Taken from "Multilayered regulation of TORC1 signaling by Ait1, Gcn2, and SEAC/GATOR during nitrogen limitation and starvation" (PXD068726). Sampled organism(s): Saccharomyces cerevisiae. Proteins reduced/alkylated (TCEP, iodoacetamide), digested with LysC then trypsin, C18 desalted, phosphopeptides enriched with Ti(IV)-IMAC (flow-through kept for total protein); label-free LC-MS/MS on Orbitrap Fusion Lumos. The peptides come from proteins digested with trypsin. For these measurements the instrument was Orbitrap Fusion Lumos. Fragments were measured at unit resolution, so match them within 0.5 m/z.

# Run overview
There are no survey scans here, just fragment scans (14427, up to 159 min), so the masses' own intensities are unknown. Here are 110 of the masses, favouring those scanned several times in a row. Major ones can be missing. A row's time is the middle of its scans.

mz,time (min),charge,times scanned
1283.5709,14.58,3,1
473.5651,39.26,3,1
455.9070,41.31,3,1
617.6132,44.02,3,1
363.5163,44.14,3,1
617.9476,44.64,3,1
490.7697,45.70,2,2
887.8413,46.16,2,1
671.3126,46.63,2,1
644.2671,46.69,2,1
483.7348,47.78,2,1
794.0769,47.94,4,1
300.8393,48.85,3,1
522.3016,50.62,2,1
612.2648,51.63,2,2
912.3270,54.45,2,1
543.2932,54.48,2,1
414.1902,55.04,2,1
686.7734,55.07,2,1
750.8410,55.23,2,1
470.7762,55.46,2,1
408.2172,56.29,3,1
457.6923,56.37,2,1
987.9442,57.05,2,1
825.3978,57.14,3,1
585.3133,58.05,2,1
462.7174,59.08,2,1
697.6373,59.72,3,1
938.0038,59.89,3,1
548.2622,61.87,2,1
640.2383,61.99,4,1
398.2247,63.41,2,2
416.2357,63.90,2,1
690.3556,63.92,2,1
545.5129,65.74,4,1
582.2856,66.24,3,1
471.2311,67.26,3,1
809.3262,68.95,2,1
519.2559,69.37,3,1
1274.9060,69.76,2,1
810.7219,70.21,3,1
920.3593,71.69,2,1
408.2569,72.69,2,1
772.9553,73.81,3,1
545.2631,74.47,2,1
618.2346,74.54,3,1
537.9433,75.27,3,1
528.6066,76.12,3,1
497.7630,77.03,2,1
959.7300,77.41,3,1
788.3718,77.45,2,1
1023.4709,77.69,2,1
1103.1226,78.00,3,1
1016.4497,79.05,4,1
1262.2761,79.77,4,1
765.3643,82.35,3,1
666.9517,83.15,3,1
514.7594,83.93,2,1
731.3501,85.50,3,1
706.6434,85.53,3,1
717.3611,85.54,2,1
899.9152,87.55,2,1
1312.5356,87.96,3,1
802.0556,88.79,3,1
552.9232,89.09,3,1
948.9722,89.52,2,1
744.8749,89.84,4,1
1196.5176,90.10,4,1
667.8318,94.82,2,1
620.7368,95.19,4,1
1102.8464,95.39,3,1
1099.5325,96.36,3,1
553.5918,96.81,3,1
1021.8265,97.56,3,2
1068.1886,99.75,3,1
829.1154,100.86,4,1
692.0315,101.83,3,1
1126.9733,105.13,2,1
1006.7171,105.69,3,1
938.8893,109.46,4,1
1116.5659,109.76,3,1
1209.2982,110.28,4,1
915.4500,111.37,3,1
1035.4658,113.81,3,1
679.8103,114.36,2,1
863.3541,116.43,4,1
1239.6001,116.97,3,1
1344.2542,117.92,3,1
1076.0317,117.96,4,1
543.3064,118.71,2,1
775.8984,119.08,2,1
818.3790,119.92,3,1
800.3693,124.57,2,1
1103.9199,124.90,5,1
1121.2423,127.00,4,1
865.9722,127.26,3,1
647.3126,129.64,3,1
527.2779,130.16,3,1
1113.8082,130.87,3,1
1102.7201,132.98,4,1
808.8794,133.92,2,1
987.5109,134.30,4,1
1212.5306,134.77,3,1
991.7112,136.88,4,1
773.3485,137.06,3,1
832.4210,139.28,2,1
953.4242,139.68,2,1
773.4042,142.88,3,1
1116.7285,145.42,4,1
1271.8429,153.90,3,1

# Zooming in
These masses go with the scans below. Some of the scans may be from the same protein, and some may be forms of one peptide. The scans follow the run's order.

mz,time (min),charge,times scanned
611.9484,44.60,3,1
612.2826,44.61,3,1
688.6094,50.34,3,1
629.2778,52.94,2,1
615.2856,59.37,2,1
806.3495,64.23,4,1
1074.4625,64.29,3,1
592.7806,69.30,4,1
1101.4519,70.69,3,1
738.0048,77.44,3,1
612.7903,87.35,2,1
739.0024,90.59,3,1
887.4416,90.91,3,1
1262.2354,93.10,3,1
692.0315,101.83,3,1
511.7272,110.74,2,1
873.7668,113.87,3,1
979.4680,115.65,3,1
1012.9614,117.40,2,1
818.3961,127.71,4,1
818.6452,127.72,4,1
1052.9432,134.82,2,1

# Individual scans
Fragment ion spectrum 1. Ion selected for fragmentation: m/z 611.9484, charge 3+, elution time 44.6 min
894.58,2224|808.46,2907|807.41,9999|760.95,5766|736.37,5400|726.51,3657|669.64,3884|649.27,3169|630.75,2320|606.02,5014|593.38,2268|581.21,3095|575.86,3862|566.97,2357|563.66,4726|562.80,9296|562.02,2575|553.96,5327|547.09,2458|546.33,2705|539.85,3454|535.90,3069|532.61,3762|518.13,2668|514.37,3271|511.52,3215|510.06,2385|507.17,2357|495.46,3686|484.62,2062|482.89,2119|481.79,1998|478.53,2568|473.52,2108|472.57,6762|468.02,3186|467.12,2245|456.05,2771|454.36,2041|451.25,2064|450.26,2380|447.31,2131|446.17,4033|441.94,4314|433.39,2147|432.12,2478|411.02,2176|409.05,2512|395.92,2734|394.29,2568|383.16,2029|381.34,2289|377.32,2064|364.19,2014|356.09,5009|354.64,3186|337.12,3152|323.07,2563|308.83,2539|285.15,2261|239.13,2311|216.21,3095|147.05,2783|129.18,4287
Best hit: KSS(ph)ISSGYHASSSQATR
Probability correct: 70%
Could also be: KS(ph)SISSGYHASSSQATR - 15%; KSSIS(ph)SGYHASSSQATR - 5%; KSSISS(ph)GYHASSSQATR - 5%
Source protein: Myosin-5 (MYO5, Q04439)
Explained peaks for the first candidate: 216.21 b2; 285.15 b3-98; 364.19 b7^2 or y10-18^3; 383.16 b3; 446.17 b8^2; 472.57 y9^2; 514.37 b9^2; 593.38 b11^2; 606.02 parent-18^3; 649.27 y6; 669.64 y13^2; 726.51 y14^2; 736.37 y7; 807.41 y8; 808.46 y8 isotope

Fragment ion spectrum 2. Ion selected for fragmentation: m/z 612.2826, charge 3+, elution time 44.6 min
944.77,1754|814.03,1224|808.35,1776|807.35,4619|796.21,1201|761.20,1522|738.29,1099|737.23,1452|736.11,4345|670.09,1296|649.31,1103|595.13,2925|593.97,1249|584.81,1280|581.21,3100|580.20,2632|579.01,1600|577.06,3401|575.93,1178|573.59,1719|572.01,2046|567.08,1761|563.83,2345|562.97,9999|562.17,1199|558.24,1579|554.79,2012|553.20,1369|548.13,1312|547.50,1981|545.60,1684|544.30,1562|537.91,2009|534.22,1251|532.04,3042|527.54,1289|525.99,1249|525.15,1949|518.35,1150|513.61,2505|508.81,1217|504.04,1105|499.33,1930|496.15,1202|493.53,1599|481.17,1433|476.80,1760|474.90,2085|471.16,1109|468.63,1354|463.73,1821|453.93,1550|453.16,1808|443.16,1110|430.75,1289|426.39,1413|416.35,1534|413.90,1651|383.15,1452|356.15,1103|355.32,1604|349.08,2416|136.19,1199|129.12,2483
Best hit: KSSISSGY(ph)HASSSQATR selected as M+1
Probability correct: 25%
Could also be: KS(ph)SISSGYHASSSQATR selected as M+1 - 20%; KSSIS(ph)SGYHASSSQATR selected as M+1 - 15%; KSSISS(ph)GYHASSSQATR selected as M+1 - 15%; something unlisted - 25%
Source protein: Myosin-5 (MYO5, Q04439), if the peptide is right
Explained peaks for the first candidate: 562.17 y5; 649.31 y6; 736.11 y7; 737.23 y7 isotope; 807.35 y8; 808.35 y8 isotope

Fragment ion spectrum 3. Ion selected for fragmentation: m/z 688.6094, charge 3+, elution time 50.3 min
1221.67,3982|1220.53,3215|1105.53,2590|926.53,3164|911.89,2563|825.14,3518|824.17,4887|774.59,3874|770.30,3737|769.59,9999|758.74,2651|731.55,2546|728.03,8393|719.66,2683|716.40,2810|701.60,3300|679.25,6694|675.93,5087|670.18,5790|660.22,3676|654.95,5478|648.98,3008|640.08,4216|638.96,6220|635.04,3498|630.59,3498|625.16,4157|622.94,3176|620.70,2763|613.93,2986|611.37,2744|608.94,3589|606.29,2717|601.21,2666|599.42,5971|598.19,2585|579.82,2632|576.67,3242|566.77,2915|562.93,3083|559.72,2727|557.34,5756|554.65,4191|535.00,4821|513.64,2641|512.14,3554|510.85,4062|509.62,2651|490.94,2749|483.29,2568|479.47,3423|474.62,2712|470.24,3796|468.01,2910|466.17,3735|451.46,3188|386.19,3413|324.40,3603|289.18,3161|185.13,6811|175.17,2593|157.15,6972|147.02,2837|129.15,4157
Best hit: LADQT(ph)PHDDNSENC(cam)PNR selected as M+1
Probability correct: 95%
Source protein: Bud neck protein 5 (BNI5, P53890)
Explained peaks: 157.15 a2 or y1-18; 175.17 y1; 185.13 b2; 289.18 y2; 386.19 y3; 660.22 y5; 679.25 y11^2; 728.03 y12^2; 1105.53 y9; 1220.53 y10

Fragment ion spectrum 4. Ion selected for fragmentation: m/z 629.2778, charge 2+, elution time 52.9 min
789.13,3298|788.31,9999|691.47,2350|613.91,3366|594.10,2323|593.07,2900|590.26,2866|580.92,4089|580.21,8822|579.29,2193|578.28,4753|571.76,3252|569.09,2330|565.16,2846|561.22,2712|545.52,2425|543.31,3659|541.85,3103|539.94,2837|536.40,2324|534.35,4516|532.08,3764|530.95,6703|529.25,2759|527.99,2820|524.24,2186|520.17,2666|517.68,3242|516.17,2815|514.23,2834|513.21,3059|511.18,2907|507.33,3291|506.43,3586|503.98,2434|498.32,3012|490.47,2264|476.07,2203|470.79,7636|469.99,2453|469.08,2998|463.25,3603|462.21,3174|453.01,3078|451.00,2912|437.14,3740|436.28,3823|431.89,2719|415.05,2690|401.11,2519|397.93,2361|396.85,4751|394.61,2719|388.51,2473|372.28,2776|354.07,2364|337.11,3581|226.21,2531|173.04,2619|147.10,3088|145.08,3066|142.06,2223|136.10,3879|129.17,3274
Best hit: SGGST(ph)PLDSQTK
Probability correct: 50%
Could also be: SGGS(ph)TPLDSQTK - 35%; S(ph)GGSTPLDSQTK - 10%
Source protein: Bud neck protein 5 (BNI5, P53890)
Explained peaks for the first candidate: 129.17 y1-18; 145.08 b2; 147.10 y1; 372.28 b5-98; 463.25 y4; 469.08 b6-98; 561.22 y5-17; 578.28 y5; 579.29 y5 isotope; 580.21 parent-98^2; 691.47 y6; 788.31 y7; 789.13 y7 isotope

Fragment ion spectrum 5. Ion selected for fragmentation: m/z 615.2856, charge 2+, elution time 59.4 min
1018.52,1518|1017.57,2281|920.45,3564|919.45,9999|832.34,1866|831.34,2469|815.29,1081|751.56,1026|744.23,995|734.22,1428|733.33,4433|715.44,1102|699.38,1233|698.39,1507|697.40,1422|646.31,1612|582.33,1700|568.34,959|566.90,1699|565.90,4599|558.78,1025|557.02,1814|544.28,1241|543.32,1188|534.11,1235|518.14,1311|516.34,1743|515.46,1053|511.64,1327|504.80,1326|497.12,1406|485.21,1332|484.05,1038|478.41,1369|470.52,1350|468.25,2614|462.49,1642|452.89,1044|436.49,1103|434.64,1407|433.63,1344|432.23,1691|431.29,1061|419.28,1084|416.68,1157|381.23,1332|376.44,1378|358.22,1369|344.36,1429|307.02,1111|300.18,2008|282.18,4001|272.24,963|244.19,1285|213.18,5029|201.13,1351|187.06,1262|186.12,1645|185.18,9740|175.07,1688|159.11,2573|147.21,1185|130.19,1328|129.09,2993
Best hit: VISVSSNSNS(ph)R
Probability correct: 75%
Could also be: VISVSSNS(ph)NSR - 25%
Source protein: Bud neck protein 5 (BNI5, P53890)
Explained peaks for the first candidate: 175.07 y1; 185.18 a2; 213.18 b2; 244.19 y2-98; 272.24 a3; 282.18 b3-18; 300.18 b3; 358.22 y3-98; 381.23 b4-18; 468.25 b5-18; 543.32 y4; 646.31 y6-98; 733.33 y7-98; 734.22 y7-98 isotope; 744.23 y6; 831.34 y7; 919.45 y9-98; 920.45 y9-98 isotope

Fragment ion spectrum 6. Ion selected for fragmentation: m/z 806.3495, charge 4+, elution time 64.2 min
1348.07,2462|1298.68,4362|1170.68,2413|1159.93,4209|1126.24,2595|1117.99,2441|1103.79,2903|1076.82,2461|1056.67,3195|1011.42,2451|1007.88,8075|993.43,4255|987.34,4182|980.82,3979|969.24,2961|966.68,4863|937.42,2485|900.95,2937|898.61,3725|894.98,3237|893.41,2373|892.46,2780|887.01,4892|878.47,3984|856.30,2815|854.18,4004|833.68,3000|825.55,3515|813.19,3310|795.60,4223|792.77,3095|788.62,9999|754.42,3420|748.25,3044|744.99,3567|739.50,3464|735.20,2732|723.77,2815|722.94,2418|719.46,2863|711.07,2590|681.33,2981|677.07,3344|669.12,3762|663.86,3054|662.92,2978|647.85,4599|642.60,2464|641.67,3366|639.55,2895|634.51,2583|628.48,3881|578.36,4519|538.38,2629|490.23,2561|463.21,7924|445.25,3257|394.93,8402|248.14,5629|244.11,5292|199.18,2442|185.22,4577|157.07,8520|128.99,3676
Best hit: LADQTPHDDNSENC(cam)PNRSGGST(ph)PLDSQTK selected as M+1
Probability correct: 60%
Could also be: LADQTPHDDNSENC(cam)PNRS(ph)GGSTPLDSQTK selected as M+1 - 20%; LADQTPHDDNSENC(cam)PNRSGGS(ph)TPLDSQTK selected as M+1 - 15%
Source protein: Bud neck protein 5 (BNI5, P53890)
Explained peaks for the first candidate: 157.07 a2; 185.22 b2; 248.14 y2; 394.93 y7^2; 463.21 y4; 578.36 y5; 677.07 y18^3; 719.46 b13^2; 722.94 b20^3; 788.62 y7; 813.19 y15^2; 878.47 b8; 898.61 y24^3; 900.95 y17-98^2; 993.43 b9; 1056.67 y9; 1117.99 b21-18^2; 1170.68 y11; 1298.68 y23^2

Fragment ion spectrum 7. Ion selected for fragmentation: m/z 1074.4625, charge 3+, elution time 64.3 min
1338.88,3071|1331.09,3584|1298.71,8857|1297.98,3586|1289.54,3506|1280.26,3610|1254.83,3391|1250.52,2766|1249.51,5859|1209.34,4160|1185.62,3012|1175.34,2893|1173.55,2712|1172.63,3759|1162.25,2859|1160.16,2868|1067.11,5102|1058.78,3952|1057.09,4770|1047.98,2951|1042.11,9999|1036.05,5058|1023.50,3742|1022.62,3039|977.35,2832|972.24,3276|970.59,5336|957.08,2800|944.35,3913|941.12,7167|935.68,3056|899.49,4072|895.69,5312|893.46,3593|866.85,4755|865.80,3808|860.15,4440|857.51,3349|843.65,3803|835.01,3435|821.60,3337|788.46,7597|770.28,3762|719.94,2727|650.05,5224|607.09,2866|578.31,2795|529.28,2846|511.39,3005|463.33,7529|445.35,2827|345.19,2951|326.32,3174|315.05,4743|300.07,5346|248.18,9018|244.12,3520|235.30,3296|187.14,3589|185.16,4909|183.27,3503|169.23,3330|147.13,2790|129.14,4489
Best hit: LADQTPHDDNSENC(cam)PNRSGGST(ph)PLDSQTK
Probability correct: 75%
Could also be: LADQTPHDDNSENC(cam)PNRSGGS(ph)TPLDSQTK - 5%; LADQTPHDDNSENC(cam)PNRS(ph)GGSTPLDSQTK - 5%; something unlisted - 15%
Source protein: Bud neck protein 5 (BNI5, P53890)
Explained peaks for the first candidate: 129.14 y1-18; 147.13 y1; 185.16 b2; 248.18 y2; 445.35 y4-18; 463.33 y4; 529.28 b5; 578.31 y5; 788.46 y7; 1042.11 parent-98^3; 1172.63 y21^2; 1298.71 y23^2; 1331.09 b25-98^2

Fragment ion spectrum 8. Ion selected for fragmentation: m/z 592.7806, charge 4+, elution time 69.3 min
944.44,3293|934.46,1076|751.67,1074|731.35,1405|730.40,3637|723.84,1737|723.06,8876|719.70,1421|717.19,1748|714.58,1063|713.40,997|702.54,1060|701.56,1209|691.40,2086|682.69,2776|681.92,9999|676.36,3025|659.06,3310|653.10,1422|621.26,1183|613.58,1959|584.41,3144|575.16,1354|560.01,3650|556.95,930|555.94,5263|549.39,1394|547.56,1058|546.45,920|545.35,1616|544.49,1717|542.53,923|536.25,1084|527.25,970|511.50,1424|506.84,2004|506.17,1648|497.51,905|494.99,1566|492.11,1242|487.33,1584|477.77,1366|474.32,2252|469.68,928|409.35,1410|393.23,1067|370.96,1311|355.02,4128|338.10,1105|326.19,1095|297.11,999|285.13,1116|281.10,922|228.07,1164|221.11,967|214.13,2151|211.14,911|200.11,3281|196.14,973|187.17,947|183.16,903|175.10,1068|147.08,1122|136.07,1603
Best hit: NLS(ph)LSRDNYDVGHSNEGVRR
Probability correct: 60%
Could also be: NLSLS(ph)RDNYDVGHSNEGVRR - 30%; NLSLSRDNY(ph)DVGHSNEGVRR - 10%
Source protein: Protein PAL1 (PAL1, Q05518)
Explained peaks for the first candidate: 136.07 imm(Y); 175.10 y1; 200.11 a2; 211.14 b2-17; 228.07 b2; 297.11 b3-98; 409.35 y7^2 or y11^3; 487.33 y4; 555.94 y10^2; 613.58 y11^2; 659.06 b12-98^2 or y17^3; 681.92 y18-98^3; 713.40 y6-17; 730.40 y6; 731.35 y6 isotope

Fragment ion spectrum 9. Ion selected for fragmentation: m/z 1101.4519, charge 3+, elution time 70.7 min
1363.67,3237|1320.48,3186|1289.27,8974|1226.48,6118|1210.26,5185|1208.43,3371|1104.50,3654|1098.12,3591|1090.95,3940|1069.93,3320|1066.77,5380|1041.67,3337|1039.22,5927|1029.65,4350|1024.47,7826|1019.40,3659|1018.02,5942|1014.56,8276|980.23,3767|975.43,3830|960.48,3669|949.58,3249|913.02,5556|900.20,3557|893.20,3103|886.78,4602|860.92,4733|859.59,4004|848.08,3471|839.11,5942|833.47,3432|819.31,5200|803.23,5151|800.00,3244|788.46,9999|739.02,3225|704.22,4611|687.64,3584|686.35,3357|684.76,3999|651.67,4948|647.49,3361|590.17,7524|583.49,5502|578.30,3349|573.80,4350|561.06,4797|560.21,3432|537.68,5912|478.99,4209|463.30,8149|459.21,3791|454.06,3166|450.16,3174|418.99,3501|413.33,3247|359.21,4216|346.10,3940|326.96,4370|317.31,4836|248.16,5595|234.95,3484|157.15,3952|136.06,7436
Best hit: LADQT(ph)PHDDNSENC(cam)PNRSGGST(ph)PLDSQTK selected as M+1
Probability correct: 40%
Could also be: LADQT(ph)PHDDNSENC(cam)PNRS(ph)GGSTPLDSQTK selected as M+1 - 15%; LADQT(ph)PHDDNSENC(cam)PNRSGGS(ph)TPLDSQTK selected as M+1 - 10%; LADQTPHDDNSENC(cam)PNRSGGS(ph)T(ph)PLDSQTK selected as M+1 - 5%; something unlisted - 30%
Source protein: Bud neck protein 5 (BNI5, P53890), if the peptide is right
Explained peaks for the first candidate: 157.15 a2; 248.16 y2; 463.30 y4; 578.30 y5; 788.46 y7; 893.20 y16^2; 975.43 b9-98; 1014.56 y18^2; 1066.77 b18^2

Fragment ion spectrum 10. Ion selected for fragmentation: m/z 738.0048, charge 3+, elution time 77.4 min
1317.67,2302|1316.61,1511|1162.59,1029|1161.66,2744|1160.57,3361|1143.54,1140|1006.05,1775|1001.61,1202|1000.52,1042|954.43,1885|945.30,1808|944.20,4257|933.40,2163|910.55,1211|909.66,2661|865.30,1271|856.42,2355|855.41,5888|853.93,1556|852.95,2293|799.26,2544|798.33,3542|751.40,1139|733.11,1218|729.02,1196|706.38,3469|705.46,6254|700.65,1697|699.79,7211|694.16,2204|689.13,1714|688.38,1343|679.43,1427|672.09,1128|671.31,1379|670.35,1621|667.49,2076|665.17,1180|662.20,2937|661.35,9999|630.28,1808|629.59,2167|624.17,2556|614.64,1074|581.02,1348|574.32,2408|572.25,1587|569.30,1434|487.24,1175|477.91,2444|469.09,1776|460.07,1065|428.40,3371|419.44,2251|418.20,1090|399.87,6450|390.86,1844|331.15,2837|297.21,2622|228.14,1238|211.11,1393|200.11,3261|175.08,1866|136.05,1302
Best hit: NLS(ph)LSRDNYDVGHSNEGVR
Probability correct: 98%
Source protein: Protein PAL1 (PAL1, Q05518)
Explained peaks: 136.05 imm(Y); 175.08 y1; 200.11 a2; 211.11 b2-17; 228.14 b2; 297.21 b3-98; 331.15 y3 or y6^2; 399.87 y7^2; 428.40 y8^2; 477.91 y9^2; 572.25 b9^2; 574.32 y5; 581.02 b10-98^2; 661.35 y6; 662.20 y6 isotope; 670.35 b11-18^2; 679.43 b11^2; 705.46 parent-98^3; 751.40 b6; 798.33 y7; 852.95 y15^2; 855.41 y8; 856.42 y8 isotope; 909.66 y16^2; 944.20 y17-98^2; 954.43 y9; 1000.52 y18-98^2; 1143.54 b9; 1160.57 b10-98; 1161.66 b10-98 isotope; 1316.61 b12-98

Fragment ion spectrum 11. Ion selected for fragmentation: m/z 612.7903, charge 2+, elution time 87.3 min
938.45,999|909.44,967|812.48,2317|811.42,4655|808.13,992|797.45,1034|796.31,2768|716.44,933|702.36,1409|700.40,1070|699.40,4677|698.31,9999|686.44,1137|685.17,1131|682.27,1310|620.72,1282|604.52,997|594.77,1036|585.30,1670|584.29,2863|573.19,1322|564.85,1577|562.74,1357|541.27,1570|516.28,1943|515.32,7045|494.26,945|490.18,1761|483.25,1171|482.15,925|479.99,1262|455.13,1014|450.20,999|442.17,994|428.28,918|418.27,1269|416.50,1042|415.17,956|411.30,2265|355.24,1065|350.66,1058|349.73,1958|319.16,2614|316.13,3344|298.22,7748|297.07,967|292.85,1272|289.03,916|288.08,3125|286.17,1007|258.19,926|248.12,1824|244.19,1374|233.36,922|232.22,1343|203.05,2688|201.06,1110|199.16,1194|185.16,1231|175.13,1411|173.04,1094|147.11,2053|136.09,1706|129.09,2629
Best hit: DSIINS(ph)PVSGR
Probability correct: 99%
Source protein: Phosphopantothenoylcysteine decarboxylase subunit SIS2 (SIS2, P36024)
Explained peaks: 175.13 y1; 203.05 b2; 232.22 y2; 258.19 y5^2; 288.08 a3; 298.22 b3-18; 316.13 b3; 319.16 y3; 411.30 b4-18; 418.27 y4; 515.32 y5; 516.28 y5 isotope; 584.29 y6-98; 682.27 y6; 698.31 y7-98; 699.40 y7-98 isotope; 796.31 y7; 797.45 y7 isotope; 811.42 y8-98; 812.48 y8-98 isotope; 909.44 y8

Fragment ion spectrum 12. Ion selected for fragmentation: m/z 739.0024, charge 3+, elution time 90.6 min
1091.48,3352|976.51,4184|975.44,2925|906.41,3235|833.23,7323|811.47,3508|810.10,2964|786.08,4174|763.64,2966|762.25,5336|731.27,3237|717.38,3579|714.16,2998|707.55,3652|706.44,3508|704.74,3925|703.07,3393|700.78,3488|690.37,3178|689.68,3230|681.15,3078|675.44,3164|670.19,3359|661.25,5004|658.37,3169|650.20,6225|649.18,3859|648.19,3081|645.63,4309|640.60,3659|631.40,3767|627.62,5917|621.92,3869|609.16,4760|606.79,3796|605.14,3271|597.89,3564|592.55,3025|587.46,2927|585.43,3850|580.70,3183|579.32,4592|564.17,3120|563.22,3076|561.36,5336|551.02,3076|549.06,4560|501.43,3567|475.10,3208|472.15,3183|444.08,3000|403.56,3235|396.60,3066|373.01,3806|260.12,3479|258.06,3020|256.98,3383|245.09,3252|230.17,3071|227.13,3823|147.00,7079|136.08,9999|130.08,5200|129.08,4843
Best hit: not identified

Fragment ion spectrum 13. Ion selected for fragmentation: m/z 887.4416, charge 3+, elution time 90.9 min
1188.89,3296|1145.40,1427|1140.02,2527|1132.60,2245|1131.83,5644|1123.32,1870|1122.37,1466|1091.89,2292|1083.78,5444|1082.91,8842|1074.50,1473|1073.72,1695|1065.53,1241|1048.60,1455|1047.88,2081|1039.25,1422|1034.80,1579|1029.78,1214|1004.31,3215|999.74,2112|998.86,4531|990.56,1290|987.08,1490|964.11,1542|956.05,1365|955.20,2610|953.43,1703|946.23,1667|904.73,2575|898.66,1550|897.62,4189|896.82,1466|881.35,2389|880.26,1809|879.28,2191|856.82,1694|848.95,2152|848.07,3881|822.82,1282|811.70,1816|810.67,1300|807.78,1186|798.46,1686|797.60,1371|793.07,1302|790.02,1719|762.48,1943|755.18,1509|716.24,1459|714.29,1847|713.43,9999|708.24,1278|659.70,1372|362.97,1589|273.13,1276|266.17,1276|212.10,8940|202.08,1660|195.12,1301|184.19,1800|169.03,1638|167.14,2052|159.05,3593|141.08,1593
Best hit: SVPNPASTLTASQSNARPS(ph)PPTAATR selected as M+1
Probability correct: 55%
Could also be: SVPNPASTLTASQS(ph)NARPSPPTAATR selected as M+1 - 20%; SVPNPASTLTAS(ph)QSNARPSPPTAATR selected as M+1 - 15%
Source protein: Myosin-5 (MYO5, Q04439)
Explained peaks for the first candidate: 159.05 a2; 169.03 b2-18; 266.17 b3-18; 713.43 y7; 714.29 y7 isotope; 797.60 y16-98^2; 848.07 y17-98^2; 896.82 y17^2; 904.73 y18-98^2; 953.43 y18^2; 955.20 y19-98^2; 998.86 y20-98^2; 1004.31 y19^2; 1047.88 y20^2; 1082.91 y21^2; 1131.83 y22^2; 1188.89 y23^2

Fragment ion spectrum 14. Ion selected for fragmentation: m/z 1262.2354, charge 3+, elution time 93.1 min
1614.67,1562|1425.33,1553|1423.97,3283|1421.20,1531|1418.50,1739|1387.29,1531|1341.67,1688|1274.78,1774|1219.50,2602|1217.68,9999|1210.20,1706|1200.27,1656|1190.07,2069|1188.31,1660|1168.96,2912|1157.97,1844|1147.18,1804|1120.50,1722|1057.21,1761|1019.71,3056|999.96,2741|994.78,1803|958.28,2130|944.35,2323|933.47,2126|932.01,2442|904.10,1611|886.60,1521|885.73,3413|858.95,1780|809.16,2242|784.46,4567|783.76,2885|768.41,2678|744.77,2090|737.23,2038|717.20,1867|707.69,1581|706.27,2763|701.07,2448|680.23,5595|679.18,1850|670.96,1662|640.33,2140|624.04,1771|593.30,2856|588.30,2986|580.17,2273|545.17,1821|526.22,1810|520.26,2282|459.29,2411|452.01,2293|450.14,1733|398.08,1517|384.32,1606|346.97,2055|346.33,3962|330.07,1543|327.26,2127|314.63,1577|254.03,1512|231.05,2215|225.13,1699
Best hit: TETTPDNVGQDIPVNAHSVHEEC(cam)SS(ph)NTPVEINGR selected as M+1
Probability correct: 20%
Could also be: TETT(ph)PDNVGQDIPVNAHSVHEEC(cam)SSNTPVEINGR selected as M+1 - 15%; TETTPDNVGQDIPVNAHSVHEEC(cam)S(ph)SNTPVEINGR selected as M+1 - 10%; TETTPDNVGQDIPVNAHSVHEEC(cam)SSNT(ph)PVEINGR selected as M+1 - 10%; something unlisted - 45%
Source protein: cAMP-dependent protein kinase type 3 (TPK3, P05986), if the peptide is right
Explained peaks for the first candidate: 231.05 b2; 346.33 y3; 459.29 y4; 588.30 y5; 784.46 y7; 885.73 y8; 886.60 y8 isotope; 1057.21 b20^2; 1147.18 b31^3

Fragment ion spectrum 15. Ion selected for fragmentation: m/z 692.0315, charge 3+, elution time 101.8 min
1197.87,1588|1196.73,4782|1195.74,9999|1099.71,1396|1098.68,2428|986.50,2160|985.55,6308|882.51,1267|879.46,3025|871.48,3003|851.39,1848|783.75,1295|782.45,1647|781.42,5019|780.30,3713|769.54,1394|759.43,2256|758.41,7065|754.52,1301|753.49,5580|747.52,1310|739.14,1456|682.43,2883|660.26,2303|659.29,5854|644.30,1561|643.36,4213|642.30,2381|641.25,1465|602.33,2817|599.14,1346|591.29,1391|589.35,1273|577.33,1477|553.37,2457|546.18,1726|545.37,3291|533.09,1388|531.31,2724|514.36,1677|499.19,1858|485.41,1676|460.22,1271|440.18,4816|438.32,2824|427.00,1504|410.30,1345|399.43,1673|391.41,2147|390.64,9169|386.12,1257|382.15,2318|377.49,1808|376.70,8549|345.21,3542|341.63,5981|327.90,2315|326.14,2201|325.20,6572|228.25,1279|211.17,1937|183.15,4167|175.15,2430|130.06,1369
Best hit: RGS(ph)VYHVPLNIVQADAVR
Probability correct: 99%
Source protein: Myosin-5 (MYO5, Q04439)
Explained peaks: 175.15 y1; 341.63 b6-98^2; 345.21 y3; 390.64 b6^2; 460.22 y4; 531.31 y5; 545.37 b9^2; 553.37 b10-98^2; 589.35 y11-18^2; 602.33 b10^2; 642.30 y6-17; 643.36 b5; 644.30 b5 isotope; 682.43 b6-98; 758.41 y7; 759.43 y7 isotope; 780.30 b6; 781.42 b7-98; 782.45 b7-98 isotope; 851.39 a7; 871.48 y8; 879.46 b7; 985.55 y9; 986.50 y9 isotope; 1098.68 y10; 1099.71 y10 isotope; 1195.74 y11; 1196.73 y11 isotope

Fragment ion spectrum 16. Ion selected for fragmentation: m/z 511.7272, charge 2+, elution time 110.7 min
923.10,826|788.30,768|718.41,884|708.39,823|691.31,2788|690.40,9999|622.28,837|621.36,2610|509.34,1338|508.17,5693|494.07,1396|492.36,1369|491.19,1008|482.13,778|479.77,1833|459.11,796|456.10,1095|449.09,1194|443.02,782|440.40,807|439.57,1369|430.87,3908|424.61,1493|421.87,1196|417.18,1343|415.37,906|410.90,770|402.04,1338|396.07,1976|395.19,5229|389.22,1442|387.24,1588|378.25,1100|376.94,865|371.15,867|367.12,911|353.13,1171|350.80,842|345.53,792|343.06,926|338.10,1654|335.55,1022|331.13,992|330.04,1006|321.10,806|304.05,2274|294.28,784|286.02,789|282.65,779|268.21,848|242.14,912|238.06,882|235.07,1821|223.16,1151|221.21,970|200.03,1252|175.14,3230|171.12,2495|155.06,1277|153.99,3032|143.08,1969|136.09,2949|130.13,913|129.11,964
Best hit: SM(ox)S(ph)LLGYR
Probability correct: 95%
Source protein: Myosin-5 (MYO5, Q04439) (or a close relative)
Explained peaks: 136.09 imm(Y); 175.14 y1; 235.07 b2; 304.05 b3-98; 321.10 y2-17; 338.10 y2; 395.19 y3; 396.07 y3 isotope; 402.04 b3; 417.18 b4-98; 459.11 y7-18^2; 508.17 y4; 509.34 y4 isotope; 621.36 y5; 622.28 y5 isotope; 690.40 y6-98; 691.31 y6-98 isotope; 788.30 y6

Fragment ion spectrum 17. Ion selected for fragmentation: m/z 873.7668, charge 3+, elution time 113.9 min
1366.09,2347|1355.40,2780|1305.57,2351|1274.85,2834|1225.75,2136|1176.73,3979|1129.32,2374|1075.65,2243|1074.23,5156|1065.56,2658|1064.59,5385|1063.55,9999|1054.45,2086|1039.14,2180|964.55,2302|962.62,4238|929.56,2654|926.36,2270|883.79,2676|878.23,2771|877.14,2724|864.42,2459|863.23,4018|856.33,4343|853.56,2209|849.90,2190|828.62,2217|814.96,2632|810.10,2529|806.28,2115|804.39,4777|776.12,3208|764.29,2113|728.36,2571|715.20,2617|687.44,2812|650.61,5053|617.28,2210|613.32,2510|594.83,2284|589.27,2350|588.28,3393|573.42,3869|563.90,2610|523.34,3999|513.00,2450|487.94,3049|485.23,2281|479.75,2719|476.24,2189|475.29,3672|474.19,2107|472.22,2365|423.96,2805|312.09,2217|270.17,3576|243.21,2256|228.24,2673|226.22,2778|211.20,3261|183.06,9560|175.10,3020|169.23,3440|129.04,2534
Best hit: SSLNKYDSPVSS(ph)PITSASELGSIAK selected as M+1
Probability correct: 35%
Could also be: SSLNKYDS(ph)PVSSPITSASELGSIAK selected as M+1 - 25%; SSLNKYDSPVS(ph)SPITSASELGSIAK selected as M+1 - 20%; something unlisted - 20%
Source protein: Bud neck protein 5 (BNI5, P53890), if the peptide is right
Explained peaks for the first candidate: 129.04 y1-18; 175.10 b2; 270.17 b3-18; 475.29 y5; 588.28 y6; 764.29 y15^2; 804.39 y8; 853.56 y17-18^2; 962.62 y10; 964.55 a9; 1063.55 y11; 1064.59 y11 isotope; 1176.73 y12

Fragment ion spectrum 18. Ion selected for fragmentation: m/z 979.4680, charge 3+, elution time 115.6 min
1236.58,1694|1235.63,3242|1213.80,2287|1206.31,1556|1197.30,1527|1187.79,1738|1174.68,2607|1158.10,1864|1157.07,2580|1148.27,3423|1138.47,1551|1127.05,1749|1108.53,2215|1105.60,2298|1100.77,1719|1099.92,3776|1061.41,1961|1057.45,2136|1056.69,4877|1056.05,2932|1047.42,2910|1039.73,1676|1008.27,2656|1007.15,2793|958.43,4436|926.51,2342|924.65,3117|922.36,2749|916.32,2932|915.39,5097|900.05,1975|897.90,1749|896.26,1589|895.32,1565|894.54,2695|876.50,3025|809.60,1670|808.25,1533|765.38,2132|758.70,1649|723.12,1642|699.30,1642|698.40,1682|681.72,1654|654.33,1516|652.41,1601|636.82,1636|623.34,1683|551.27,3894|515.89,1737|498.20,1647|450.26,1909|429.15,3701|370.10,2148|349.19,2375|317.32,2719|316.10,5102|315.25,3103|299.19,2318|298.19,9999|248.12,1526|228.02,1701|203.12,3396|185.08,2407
Best hit: DSIINSPVSGRQS(ph)IS(ph)PTLSNATTTTTK
Probability correct: 40%
Could also be: DSIINSPVS(ph)GRQSIS(ph)PTLSNATTTTTK - 30%; DSIINSPVS(ph)GRQS(ph)ISPTLSNATTTTTK - 10%; something unlisted - 20%
Source protein: Phosphopantothenoylcysteine decarboxylase subunit SIS2 (SIS2, P36024), if the peptide is right
Explained peaks for the first candidate: 185.08 b2-18; 203.12 b2; 248.12 y2; 298.19 b3-18; 316.10 b3; 349.19 y3; 429.15 b4; 450.26 y4; 551.27 y5; 652.41 y6; 900.05 b16^2; 958.43 b18-98^2; 1007.15 b18^2 or y19-98^2; 1056.05 y19^2; 1105.60 y20^2; 1108.53 b11-18; 1138.47 y11; 1235.63 y12

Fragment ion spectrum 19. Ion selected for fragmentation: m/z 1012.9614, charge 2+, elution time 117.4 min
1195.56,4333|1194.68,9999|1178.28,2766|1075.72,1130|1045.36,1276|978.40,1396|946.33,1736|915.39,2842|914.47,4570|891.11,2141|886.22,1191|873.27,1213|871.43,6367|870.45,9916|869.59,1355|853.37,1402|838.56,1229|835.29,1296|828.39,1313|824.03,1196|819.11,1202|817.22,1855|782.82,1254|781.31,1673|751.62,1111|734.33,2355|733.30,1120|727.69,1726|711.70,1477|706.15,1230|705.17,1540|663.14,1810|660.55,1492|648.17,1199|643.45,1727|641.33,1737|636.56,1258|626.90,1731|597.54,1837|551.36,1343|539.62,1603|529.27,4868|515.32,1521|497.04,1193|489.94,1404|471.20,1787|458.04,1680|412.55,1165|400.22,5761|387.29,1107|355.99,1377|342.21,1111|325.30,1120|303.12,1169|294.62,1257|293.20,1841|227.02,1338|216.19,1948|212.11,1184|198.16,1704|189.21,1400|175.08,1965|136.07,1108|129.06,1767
Best hit: TSSQLS(ph)FPNIPEDEPQR
Probability correct: 65%
Could also be: TSS(ph)QLSFPNIPEDEPQR - 25%
Source protein: Protein PAL1 (PAL1, Q05518)
Explained peaks for the first candidate: 175.08 y1; 189.21 b2; 303.12 y2; 400.22 y3; 529.27 y4; 733.30 b7-98; 853.37 y7-17; 870.45 y7; 871.43 y7 isotope; 1194.68 y10; 1195.56 y10 isotope

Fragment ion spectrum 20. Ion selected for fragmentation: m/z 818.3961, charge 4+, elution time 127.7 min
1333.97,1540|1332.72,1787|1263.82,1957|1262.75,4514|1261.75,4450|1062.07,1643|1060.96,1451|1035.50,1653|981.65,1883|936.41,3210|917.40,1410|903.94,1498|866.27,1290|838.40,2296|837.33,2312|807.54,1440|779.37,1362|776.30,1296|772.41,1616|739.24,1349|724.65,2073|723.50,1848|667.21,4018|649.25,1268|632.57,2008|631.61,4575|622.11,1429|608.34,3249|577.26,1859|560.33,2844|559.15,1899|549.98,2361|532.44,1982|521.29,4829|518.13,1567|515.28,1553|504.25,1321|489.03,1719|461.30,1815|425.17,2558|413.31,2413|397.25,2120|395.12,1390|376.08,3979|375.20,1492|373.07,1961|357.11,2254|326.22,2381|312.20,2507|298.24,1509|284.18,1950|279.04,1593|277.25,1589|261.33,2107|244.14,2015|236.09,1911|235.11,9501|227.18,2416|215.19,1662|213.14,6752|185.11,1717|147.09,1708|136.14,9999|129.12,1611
Best hit: YVPDVTYTLC(cam)GT(ph)PDYIAPEVVSTKPYNK
Probability correct: 85%
Could also be: YVPDVTYT(ph)LC(cam)GTPDYIAPEVVSTKPYNK - 5%
Source protein: cAMP-dependent protein kinase type 3 (TPK3, P05986) (or a close relative)
Explained peaks for the first candidate: 129.12 y1-18; 136.14 imm(Y); 147.09 y1; 235.11 a2; 244.14 y2-17; 261.33 y2 or y4^2; 376.08 y6^2; 504.25 y4-17; 521.29 y4; 631.61 y11^2; 649.25 y5; 667.21 y12^2; 723.50 y13^2; 837.33 y7; 866.27 y22^3; 936.41 y8; 1035.50 y9; 1261.75 y11; 1262.75 b23-98^2; 1332.72 y12

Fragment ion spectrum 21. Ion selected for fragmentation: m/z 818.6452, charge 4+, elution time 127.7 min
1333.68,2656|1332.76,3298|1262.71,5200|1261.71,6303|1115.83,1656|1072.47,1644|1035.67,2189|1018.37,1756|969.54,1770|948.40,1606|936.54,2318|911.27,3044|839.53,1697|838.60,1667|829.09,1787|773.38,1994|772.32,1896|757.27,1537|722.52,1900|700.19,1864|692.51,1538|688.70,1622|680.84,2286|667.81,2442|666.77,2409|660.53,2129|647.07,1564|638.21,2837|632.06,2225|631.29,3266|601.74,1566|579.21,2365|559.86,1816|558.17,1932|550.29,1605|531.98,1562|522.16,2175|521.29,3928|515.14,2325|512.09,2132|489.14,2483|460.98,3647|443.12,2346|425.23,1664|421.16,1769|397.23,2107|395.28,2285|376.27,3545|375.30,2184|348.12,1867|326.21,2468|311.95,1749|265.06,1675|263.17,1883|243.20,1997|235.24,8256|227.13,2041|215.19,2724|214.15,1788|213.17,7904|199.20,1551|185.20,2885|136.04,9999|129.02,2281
Best hit: YVPDVTYTLC(cam)GT(ph)PDYIAPEVVSTKPYNK selected as M+1
Probability correct: 45%
Could also be: YVPDVTY(ph)TLC(cam)GTPDYIAPEVVSTKPYNK selected as M+1 - 15%; YVPDVTYT(ph)LC(cam)GTPDYIAPEVVSTKPYNK selected as M+1 - 15%; YVPDVT(ph)YTLC(cam)GTPDYIAPEVVSTKPYNK selected as M+1 - 10%; something unlisted - 15%
Source protein: cAMP-dependent protein kinase type 3 (TPK3, P05986) (or a close relative)
Explained peaks for the first candidate: 136.04 imm(Y); 235.24 a2; 243.20 y2-18; 263.17 b2; 521.29 y4; 631.29 y5-18 or y11^2; 838.60 b7; 911.27 y16^2; 936.54 y8; 1035.67 y9; 1261.71 y11; 1262.71 y11 isotope; 1332.76 y12; 1333.68 y12 isotope

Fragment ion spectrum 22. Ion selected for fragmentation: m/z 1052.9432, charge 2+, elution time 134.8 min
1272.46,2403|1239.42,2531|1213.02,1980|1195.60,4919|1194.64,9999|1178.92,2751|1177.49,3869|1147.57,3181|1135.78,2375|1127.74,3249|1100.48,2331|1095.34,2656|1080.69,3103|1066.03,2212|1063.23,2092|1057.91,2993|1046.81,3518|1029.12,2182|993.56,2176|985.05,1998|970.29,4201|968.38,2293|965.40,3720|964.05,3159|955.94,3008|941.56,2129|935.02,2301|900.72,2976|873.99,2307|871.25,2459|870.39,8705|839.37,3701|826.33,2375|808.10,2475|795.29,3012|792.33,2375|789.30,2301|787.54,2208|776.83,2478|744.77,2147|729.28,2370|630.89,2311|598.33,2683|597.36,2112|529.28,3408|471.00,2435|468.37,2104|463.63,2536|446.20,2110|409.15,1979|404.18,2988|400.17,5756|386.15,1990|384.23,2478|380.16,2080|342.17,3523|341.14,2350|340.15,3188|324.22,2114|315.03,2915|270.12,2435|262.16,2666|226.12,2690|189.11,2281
Best hit: TSS(ph)QLS(ph)FPNIPEDEPQR
Probability correct: 70%
Could also be: TS(ph)SQLS(ph)FPNIPEDEPQR - 15%; T(ph)SSQLS(ph)FPNIPEDEPQR - 10%
Source protein: Protein PAL1 (PAL1, Q05518)
Explained peaks for the first candidate: 189.11 b2; 386.15 b4-98; 400.17 y3; 529.28 y4; 597.36 b5; 870.39 y7; 871.25 y7 isotope; 1194.64 y10; 1195.60 y10 isotope

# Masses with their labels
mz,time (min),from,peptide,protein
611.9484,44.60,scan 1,KSS(ph)ISSGYHASSSQATR (site uncertain),MYO5
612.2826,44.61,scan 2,KSSISSGY(ph)HASSSQATR selected as M+1 (only a guess),"MYO5, if the peptide is right"
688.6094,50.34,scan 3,LADQT(ph)PHDDNSENC(cam)PNR selected as M+1,BNI5
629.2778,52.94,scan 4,SGGST(ph)PLDSQTK (site uncertain),BNI5
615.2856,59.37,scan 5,VISVSSNSNS(ph)R (site uncertain),BNI5
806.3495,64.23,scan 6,LADQTPHDDNSENC(cam)PNRSGGST(ph)PLDSQTK selected as M+1 (site uncertain),BNI5
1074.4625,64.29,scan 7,LADQTPHDDNSENC(cam)PNRSGGST(ph)PLDSQTK (site uncertain),BNI5
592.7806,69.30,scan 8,NLS(ph)LSRDNYDVGHSNEGVRR (site uncertain),PAL1
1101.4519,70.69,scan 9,LADQT(ph)PHDDNSENC(cam)PNRSGGST(ph)PLDSQTK selected as M+1 (only a guess),"BNI5, if the peptide is right"
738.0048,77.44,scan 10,NLS(ph)LSRDNYDVGHSNEGVR,PAL1
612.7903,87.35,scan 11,DSIINS(ph)PVSGR,SIS2
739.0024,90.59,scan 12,not assigned,-
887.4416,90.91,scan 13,SVPNPASTLTASQSNARPS(ph)PPTAATR selected as M+1 (site uncertain),MYO5
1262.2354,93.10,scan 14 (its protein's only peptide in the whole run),TETTPDNVGQDIPVNAHSVHEEC(cam)SS(ph)NTPVEINGR selected as M+1 (only a guess),"TPK3, if the peptide is right (rests on one peptide)"
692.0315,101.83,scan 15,RGS(ph)VYHVPLNIVQADAVR,MYO5
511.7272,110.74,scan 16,SM(ox)S(ph)LLGYR,MYO5 (or a close relative)
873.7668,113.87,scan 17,SSLNKYDSPVSS(ph)PITSASELGSIAK selected as M+1 (only a guess),"BNI5, if the peptide is right"
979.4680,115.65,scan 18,DSIINSPVSGRQS(ph)IS(ph)PTLSNATTTTTK (only a guess),"SIS2, if the peptide is right"
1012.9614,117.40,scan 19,TSSQLS(ph)FPNIPEDEPQR (site uncertain),PAL1
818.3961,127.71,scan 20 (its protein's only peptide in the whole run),YVPDVTYTLC(cam)GT(ph)PDYIAPEVVSTKPYNK (site uncertain),TPK3 (or a close relative) (rests on one peptide)
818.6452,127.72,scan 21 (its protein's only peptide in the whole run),YVPDVTYTLC(cam)GT(ph)PDYIAPEVVSTKPYNK selected as M+1 (site uncertain),TPK3 (or a close relative) (rests on one peptide)
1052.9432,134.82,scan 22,TSS(ph)QLS(ph)FPNIPEDEPQR (site uncertain),PAL1

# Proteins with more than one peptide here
- Scans 1, 13, 15 and 16: 4 peptides of Myosin-5 (MYO5, Q04439). These scans cover residues 355-372, 775-782, 972-988 and 1027-1052 of its 1219 residues. 1 of the peptides could also come from a close relative. Scan 2 may belong here too.
- Scans 3, 4, 5, 6 and 7: 4 peptides of Bud neck protein 5 (BNI5, P53890). These scans cover residues 253-281 and 323-333 of its 448 residues. Scans 9 and 17 may belong here too.
- Scans 8, 10, 19 and 22: 3 peptides of Protein PAL1 (PAL1, Q05518). These scans cover residues 59-75 and 414-433 of its 499 residues.